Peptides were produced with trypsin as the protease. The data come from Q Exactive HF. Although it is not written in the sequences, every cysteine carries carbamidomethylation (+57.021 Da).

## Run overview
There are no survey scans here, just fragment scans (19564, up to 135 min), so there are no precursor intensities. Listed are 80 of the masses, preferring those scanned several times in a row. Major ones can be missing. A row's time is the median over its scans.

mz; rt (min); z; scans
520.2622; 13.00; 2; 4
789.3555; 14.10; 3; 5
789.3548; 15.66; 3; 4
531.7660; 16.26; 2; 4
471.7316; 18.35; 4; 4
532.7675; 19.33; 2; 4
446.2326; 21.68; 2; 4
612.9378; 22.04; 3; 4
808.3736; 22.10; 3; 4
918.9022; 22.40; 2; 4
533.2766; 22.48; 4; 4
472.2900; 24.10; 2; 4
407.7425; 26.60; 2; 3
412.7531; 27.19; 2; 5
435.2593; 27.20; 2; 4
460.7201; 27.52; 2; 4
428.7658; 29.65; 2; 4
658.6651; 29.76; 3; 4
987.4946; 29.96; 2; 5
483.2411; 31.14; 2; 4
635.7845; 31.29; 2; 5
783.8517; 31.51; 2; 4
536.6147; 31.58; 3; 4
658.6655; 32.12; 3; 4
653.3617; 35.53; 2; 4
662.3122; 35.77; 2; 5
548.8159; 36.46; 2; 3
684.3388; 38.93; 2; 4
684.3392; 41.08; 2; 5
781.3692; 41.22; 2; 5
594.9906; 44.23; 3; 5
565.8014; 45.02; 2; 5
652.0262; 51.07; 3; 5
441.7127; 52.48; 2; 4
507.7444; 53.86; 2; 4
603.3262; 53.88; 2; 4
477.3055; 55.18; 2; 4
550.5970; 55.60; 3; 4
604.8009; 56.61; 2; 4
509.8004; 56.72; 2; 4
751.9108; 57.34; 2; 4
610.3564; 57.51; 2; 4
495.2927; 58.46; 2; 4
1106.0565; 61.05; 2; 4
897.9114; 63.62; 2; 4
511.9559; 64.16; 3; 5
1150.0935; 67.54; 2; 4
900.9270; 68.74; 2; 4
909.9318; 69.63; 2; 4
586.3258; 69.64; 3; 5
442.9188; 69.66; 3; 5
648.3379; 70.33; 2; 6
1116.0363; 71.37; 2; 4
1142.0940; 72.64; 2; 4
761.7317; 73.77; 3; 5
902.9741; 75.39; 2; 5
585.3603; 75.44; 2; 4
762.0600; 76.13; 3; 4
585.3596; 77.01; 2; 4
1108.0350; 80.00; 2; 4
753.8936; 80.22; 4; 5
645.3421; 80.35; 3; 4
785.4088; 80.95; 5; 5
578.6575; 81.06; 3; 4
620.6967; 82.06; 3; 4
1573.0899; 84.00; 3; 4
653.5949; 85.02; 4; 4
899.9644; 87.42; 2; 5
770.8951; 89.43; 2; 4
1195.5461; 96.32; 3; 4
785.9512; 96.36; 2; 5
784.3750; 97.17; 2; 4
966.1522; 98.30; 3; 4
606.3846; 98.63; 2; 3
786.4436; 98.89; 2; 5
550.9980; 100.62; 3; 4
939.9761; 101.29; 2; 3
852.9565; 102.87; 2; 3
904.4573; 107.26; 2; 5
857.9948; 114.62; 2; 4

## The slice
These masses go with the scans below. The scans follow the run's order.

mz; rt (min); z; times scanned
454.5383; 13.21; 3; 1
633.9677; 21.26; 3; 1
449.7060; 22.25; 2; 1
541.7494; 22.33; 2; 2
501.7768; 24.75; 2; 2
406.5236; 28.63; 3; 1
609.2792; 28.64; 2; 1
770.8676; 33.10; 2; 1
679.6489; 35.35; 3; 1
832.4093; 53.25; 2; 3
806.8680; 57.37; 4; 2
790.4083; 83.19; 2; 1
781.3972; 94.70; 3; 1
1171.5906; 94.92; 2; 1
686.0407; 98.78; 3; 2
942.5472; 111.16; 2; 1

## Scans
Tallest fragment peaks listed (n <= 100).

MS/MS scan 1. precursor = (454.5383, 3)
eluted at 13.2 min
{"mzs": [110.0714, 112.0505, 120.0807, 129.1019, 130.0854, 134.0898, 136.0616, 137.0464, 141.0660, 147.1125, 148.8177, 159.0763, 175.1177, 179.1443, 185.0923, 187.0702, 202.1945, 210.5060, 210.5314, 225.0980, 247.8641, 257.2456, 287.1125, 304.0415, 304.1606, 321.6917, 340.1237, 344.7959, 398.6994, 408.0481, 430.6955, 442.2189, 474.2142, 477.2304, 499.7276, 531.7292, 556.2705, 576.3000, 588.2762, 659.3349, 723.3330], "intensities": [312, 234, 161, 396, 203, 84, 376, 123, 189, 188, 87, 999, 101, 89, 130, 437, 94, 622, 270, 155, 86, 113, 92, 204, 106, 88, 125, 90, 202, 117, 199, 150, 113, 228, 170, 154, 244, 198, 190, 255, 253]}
Peak annotations: y1 (147.1125) | y5 (477.2304) | y6 (576.3000) | y7 (723.3330) | y8(2+) (430.6955) | y9(2+) (474.2142) | y10(2+) (531.7292) | y11(2+) (588.2762) | b2 (187.0702) | y1-H2O (129.1019) | y1-NH3 (130.0854) | y7-CH4SO (659.3349) | y8-CH4SO(2+) (398.6994) | y9-CH4SO(2+) (442.2189) | y10-CH4SO(2+) (499.7276) | y11-CH4SO(2+) (556.2705) | a2 (159.0763) | internal SH (225.0980) | internal DSH (340.1237) | immonium H (110.0714)
Suggested sequence: DALDSHM(ox)VGGTDK
ID confidence: very strong

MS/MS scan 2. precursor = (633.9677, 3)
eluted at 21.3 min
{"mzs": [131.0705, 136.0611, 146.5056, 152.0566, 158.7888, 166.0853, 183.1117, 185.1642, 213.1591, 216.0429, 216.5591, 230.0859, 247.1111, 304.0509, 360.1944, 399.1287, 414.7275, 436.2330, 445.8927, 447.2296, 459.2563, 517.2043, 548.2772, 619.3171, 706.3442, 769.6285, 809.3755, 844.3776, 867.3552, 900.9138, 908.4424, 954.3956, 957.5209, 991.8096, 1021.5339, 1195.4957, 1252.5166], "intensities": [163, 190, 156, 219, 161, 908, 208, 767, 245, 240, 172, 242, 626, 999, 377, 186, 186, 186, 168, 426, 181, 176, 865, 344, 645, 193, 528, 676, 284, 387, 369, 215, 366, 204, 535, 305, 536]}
Peak annotations: none
Suggested sequence: no confident match

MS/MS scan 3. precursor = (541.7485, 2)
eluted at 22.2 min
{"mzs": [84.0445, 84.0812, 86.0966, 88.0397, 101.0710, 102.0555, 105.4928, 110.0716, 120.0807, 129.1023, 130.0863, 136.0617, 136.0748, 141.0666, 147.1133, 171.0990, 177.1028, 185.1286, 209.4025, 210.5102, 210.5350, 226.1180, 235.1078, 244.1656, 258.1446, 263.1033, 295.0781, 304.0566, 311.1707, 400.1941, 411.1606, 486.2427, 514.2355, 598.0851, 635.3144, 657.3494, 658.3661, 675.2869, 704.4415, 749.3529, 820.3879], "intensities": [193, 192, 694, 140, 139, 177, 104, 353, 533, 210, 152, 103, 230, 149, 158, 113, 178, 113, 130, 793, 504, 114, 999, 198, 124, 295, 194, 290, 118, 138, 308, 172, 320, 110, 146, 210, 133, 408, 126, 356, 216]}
Peak annotations: y1 (147.1133) | y2 (244.1656) | y6 (635.3144) | y7 (749.3529) | y8 (820.3879) | b2 (263.1033) | y1-H2O (129.1023) | y1-NH3 (130.0863) | a1 (88.0397) | a2 (235.1078) | immonium K-NH3 (84.0812) | immonium F (120.0807) | immonium Y (136.0748)
Suggested sequence: DFANGGNYPK
ID confidence: very strong

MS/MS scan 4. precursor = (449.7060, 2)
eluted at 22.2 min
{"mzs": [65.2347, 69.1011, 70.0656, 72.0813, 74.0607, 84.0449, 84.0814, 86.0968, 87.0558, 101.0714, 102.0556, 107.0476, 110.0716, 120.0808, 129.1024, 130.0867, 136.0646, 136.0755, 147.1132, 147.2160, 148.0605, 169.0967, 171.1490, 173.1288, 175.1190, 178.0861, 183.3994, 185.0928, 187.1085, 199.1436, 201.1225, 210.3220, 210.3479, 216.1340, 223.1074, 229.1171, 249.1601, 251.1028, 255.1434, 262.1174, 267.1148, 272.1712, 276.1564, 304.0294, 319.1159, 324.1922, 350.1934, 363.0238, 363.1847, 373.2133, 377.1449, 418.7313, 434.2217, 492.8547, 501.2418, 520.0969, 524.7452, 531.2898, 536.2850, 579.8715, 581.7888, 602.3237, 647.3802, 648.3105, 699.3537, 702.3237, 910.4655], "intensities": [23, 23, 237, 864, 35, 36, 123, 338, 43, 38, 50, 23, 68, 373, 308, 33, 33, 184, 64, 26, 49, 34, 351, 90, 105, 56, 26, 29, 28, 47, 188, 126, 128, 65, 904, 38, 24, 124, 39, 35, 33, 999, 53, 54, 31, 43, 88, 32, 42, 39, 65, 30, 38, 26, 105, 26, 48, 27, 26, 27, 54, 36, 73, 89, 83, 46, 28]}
Peak annotations: y1 (175.1190) | y2 (272.1712) | y5 (501.2418) | y6 (648.3105) | b2 (251.1028) | y2-NH3 (255.1434) | a2 (223.1074) | internal FGG (262.1174) | internal FGGD (377.1449) | immonium P (70.0656) | immonium F (120.0808) | immonium Y (136.0755)
Suggested sequence: SYFGGDPR
ID confidence: strong

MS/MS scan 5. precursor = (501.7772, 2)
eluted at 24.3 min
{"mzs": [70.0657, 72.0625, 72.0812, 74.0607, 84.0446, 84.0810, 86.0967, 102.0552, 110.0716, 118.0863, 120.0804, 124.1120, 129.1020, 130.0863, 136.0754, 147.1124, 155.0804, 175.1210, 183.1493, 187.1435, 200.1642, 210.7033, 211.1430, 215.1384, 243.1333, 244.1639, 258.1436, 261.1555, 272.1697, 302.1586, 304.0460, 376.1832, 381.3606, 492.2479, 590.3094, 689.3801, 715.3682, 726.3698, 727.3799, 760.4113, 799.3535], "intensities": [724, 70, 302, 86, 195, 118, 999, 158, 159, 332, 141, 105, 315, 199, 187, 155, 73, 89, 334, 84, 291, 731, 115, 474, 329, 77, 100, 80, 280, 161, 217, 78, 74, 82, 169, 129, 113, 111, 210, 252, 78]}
Peak annotations: y1 (147.1124) | y2 (261.1555) | y3 (376.1832) | y5 (590.3094) | y6 (689.3801) | y7 (760.4113) | b2 (243.1333) | y1-H2O (129.1020) | y1-NH3 (130.0863) | a2 (215.1384) | immonium V (72.0812) | immonium T (74.0607) | immonium E-H2O (84.0446) | immonium K-NH3 (84.0810) | immonium L/I (86.0967) | immonium E (102.0552)
Suggested sequence: LEAVTIDNK
ID confidence: very strong

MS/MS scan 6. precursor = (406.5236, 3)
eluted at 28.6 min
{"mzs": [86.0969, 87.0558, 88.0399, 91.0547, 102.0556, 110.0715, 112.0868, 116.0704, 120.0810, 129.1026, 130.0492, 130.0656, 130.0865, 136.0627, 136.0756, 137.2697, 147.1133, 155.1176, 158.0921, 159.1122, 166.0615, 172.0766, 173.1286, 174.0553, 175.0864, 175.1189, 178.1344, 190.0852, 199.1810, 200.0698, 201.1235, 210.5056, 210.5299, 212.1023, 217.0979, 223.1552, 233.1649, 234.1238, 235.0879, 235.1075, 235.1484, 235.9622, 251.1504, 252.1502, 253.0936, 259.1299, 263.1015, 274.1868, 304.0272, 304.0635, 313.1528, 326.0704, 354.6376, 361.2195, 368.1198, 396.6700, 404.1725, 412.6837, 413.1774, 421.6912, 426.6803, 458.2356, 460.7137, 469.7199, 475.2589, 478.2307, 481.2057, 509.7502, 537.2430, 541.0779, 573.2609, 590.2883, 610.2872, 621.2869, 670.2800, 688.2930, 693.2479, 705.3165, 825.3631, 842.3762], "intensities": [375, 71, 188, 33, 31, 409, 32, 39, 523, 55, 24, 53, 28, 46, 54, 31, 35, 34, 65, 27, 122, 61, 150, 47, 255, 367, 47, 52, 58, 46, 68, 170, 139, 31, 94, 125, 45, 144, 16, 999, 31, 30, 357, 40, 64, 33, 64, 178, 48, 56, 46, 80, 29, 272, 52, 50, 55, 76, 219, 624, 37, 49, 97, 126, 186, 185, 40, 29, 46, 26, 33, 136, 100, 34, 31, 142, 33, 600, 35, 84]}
Peak annotations: y1 (175.1189) | y2 (274.1868) | y3 (361.2195) | y4 (475.2589) | y5 (590.2883) | y6 (705.3165) | y7 (842.3762) | y7(2+) (421.6912) | y8(2+) (478.2307) | b2 (263.1015) | y1-NH3 (158.0921) | y4-NH3 (458.2356) | y5-NH3 (573.2609) | y6-NH3 (688.2930) | y7-H2O(2+) (412.6837) | y7-NH3(2+) (413.1774) | y8-NH3(2+) (469.7199) | a1 (88.0399) | a2 (235.1075) | internal LH-CO (223.1552) | internal LH (251.1504) | internal HD (253.0936) | internal HDD (368.1198) | internal LHDD (481.2057) | immonium L/I (86.0969) | immonium N (87.0558) | immonium H (110.0715) | immonium R-NH3 (112.0868) | immonium F (120.0810)
Suggested sequence: DFLHDDNSVR
ID confidence: very strong

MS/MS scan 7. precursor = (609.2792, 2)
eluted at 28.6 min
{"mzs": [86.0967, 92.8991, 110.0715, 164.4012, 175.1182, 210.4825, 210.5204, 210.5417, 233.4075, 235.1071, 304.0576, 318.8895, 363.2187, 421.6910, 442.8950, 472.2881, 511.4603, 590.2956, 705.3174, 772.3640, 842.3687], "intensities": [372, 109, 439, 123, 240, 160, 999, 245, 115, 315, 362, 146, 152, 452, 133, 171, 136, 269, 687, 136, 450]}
Same neutral mass as scan 6, at another charge and at about the same time. The peaks in common include scan 6's y1, y5, y6, y7 and y7(2+).
Peak annotations: y1 (175.1182) | y5 (590.2956) | y6 (705.3174) | y7 (842.3687) | y7(2+) (421.6910) | a2 (235.1071) | immonium L/I (86.0967) | immonium H (110.0715)
Suggested sequence: DFLHDDNSVR
ID confidence: strong

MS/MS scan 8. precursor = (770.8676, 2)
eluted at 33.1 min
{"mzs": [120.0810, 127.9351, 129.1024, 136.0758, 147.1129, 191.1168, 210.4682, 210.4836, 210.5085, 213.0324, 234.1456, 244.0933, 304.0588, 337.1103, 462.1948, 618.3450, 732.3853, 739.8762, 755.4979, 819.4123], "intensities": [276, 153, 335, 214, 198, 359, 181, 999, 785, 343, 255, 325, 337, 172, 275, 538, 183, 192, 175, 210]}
Peak annotations: y1 (147.1129) | y2 (234.1456) | y6 (618.3450) | y7 (732.3853) | y8 (819.4123) | b4 (462.1948) | y1-H2O (129.1024) | a2 (191.1168) | immonium F (120.0810)
Suggested sequence: AFQDIM(ox)SNPSSISK
ID confidence: strong

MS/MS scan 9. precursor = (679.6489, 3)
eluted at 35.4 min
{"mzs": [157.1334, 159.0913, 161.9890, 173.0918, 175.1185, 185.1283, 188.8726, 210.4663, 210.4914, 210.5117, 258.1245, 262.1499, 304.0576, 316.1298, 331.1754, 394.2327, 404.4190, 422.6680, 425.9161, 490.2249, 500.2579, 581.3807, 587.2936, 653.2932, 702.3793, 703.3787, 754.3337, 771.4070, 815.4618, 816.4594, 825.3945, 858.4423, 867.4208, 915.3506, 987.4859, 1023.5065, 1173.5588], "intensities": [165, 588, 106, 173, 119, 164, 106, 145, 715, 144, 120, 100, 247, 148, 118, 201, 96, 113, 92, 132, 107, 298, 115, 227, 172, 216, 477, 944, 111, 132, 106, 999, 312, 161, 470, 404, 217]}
Peak annotations: y1 (175.1185) | y4 (490.2249) | y5 (653.2932) | y6 (754.3337) | y7 (867.4208) | y9 (1023.5065) | b7(2+) (422.6680) | b8 (915.3506)
Suggested sequence: TSM(ox)HQENAVGVLTYGEER
ID confidence: strong

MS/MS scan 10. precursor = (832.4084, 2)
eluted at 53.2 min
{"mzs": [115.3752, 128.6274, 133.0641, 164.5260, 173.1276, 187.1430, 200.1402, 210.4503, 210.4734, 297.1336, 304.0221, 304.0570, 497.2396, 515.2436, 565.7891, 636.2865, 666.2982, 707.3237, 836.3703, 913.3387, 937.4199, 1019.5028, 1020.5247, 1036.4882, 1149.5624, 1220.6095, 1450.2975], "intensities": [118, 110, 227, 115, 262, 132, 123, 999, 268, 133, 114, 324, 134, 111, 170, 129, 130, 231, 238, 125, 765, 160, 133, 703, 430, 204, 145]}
Peak annotations: y6 (636.2865) | y7 (707.3237) | y8 (836.3703) | y9 (937.4199) | y10 (1036.4882) | y11 (1149.5624) | y12 (1220.6095) | b6 (515.2436) | b6-H2O (497.2396)
Suggested sequence: GELGSALVTEATSSEGR
ID confidence: strong

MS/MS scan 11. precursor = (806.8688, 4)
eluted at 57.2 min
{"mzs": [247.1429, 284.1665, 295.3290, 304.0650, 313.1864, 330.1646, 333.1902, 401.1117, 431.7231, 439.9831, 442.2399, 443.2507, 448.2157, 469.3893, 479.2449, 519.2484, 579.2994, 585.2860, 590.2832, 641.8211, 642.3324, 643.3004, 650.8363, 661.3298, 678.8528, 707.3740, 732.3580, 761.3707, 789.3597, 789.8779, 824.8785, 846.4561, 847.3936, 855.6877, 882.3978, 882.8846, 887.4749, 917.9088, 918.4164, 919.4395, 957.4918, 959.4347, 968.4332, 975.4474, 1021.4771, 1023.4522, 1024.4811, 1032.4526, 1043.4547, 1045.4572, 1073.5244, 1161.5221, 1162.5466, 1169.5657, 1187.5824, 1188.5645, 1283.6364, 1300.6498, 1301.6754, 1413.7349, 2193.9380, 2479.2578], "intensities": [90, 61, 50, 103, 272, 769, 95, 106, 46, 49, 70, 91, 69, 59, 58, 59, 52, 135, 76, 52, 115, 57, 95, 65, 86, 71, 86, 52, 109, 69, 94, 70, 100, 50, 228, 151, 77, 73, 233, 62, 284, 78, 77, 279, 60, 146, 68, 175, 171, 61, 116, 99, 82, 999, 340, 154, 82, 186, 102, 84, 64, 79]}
Peak annotations: y2 (333.1902) | y3 (448.2157) | y4 (519.2484) | y5 (590.2832) | y6 (661.3298) | y7 (732.3580) | y8 (847.3936) | y9 (918.4164) | y10 (975.4474) | y11 (1161.5221) | y23(2+) (1162.5466) | b5 (643.3004) | b9 (1043.4547) | b14(2+) (789.3597) | b15(2+) (824.8785) | b16(2+) (882.3978) | b17(2+) (917.9088) | b18(2+) (968.4332) | b19(2+) (1032.4526) | b18-H2O(2+) (959.4347) | b19-H2O(2+) (1023.4522)
Suggested sequence: ERLEDEEAAPHTAQADATQWGADAAAADWK
ID confidence: very strong
Likely interfering peptide: AQIINDAFNLASAHK/2 at m/z 806.93, with b3 (313.1864) | y4 (442.2399) | y10 (1073.5244) | y12 (1300.6498) | y13 (1413.7349)

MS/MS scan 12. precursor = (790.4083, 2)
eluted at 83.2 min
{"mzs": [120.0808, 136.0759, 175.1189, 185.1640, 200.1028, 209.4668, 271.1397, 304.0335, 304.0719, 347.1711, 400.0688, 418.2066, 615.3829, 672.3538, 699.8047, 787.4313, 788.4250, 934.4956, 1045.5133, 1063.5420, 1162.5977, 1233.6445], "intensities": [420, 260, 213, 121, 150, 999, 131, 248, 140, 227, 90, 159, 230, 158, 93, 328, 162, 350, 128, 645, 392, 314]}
Peak annotations: y1 (175.1189) | y5 (615.3829) | y7 (787.4313) | y8 (934.4956) | y9 (1063.5420) | y10 (1162.5977) | y11 (1233.6445) | b3 (347.1711) | b4 (418.2066) | y12-H2O(2+) (672.3538) | internal AQ (200.1028) | internal AQA (271.1397) | immonium F (120.0808)
Suggested sequence: FAQAVEFGDLLVDR
ID confidence: very strong

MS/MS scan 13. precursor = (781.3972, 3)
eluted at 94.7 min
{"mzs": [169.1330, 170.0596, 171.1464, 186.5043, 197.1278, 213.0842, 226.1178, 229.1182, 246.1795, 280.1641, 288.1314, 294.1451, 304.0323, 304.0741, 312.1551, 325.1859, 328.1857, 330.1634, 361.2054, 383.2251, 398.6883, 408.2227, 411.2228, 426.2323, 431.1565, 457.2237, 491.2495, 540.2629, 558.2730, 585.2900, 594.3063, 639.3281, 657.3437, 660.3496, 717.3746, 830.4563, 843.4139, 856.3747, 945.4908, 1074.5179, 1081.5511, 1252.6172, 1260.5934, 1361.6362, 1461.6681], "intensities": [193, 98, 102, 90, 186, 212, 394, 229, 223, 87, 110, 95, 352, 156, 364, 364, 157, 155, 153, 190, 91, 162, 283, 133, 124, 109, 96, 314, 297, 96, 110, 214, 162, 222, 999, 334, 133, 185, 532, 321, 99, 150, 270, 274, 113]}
Peak annotations: y2 (246.1795) | y3 (361.2054) | y6 (660.3496) | y7 (717.3746) | y8 (830.4563) | y9 (945.4908) | y10 (1074.5179) | y11 (1260.5934) | y12 (1361.6362) | y15(2+) (843.4139) | b3 (330.1634) | b5 (558.2730) | b6 (657.3437) | b2-H2O (213.0842) | b3-H2O (312.1551) | b4-H2O (411.2228) | b5-H2O (540.2629) | b6-H2O (639.3281) | internal VP-CO (169.1330) | internal VP (197.1278) | internal PQ (226.1178) | internal VE (229.1182) | internal TW (288.1314) | internal VPQ (325.1859) | internal VVE (328.1857) | internal PQVT (426.2323) | internal LEDV (457.2237)
Suggested sequence: ETVVEVPQVTWEDIGGLEDVK
ID confidence: very strong

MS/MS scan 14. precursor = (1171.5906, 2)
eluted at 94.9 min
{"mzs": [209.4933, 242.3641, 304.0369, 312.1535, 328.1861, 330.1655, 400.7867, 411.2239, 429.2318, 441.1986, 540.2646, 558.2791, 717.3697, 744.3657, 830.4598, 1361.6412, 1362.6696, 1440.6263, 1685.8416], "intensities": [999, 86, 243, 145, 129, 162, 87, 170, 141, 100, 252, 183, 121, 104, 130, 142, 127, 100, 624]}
The same neutral mass as scan 13, in a different charge state and at about the same time. The peaks in common include that scan's b3, b5, y7, y8 and y12.
Peak annotations: y7 (717.3697) | y8 (830.4598) | y12 (1361.6412) | y15 (1685.8416) | b3 (330.1655) | b4 (429.2318) | b5 (558.2791) | b3-H2O (312.1535) | b4-H2O (411.2239) | b5-H2O (540.2646) | internal VVE (328.1861)
Suggested sequence: ETVVEVPQVTWEDIGGLEDVK
ID confidence: strong

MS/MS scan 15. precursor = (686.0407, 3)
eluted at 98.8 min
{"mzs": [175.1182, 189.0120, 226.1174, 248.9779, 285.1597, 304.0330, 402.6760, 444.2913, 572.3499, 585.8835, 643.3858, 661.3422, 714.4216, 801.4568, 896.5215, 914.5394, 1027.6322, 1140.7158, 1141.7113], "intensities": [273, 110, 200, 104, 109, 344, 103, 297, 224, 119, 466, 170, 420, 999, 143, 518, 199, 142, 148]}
Peak annotations: y1 (175.1182) | y4 (444.2913) | y5 (572.3499) | y6 (643.3858) | y7 (714.4216) | y8 (801.4568) | y9 (914.5394) | y10 (1027.6322) | y11 (1140.7158) | y9-H2O (896.5215) | b3-H2O (226.1174) | y11+i (1141.7113)
Suggested sequence: GSVDSANADVLLLSAAQGVLR
ID confidence: strong

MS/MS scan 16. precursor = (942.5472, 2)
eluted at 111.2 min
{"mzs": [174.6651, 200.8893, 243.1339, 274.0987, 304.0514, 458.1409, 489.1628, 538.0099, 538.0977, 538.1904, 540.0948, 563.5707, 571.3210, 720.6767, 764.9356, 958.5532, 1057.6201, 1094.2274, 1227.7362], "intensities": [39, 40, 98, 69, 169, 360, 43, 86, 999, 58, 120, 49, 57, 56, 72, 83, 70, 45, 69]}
Peak annotations: y10 (958.5532) | y11 (1057.6201) | y13 (1227.7362) | y16(2+) (764.9356) | b2 (243.1339)
Suggested sequence: LEIPGFGLVSGGVDLVIAK
ID confidence: strong

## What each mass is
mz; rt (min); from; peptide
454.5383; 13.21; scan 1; DALDSHM(ox)VGGTDK
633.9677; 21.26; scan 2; no label
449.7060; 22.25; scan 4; SYFGGDPR
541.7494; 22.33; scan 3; DFANGGNYPK
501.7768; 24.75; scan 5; LEAVTIDNK
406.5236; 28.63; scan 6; DFLHDDNSVR
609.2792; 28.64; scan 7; DFLHDDNSVR
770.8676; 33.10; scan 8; AFQDIM(ox)SNPSSISK
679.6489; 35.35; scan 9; TSM(ox)HQENAVGVLTYGEER
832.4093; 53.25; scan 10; GELGSALVTEATSSEGR
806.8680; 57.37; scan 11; ERLEDEEAAPHTAQADATQWGADAAAADWK
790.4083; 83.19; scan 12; FAQAVEFGDLLVDR
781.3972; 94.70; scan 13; ETVVEVPQVTWEDIGGLEDVK
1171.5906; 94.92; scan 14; ETVVEVPQVTWEDIGGLEDVK
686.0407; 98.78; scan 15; GSVDSANADVLLLSAAQGVLR
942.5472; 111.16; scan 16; LEIPGFGLVSGGVDLVIAK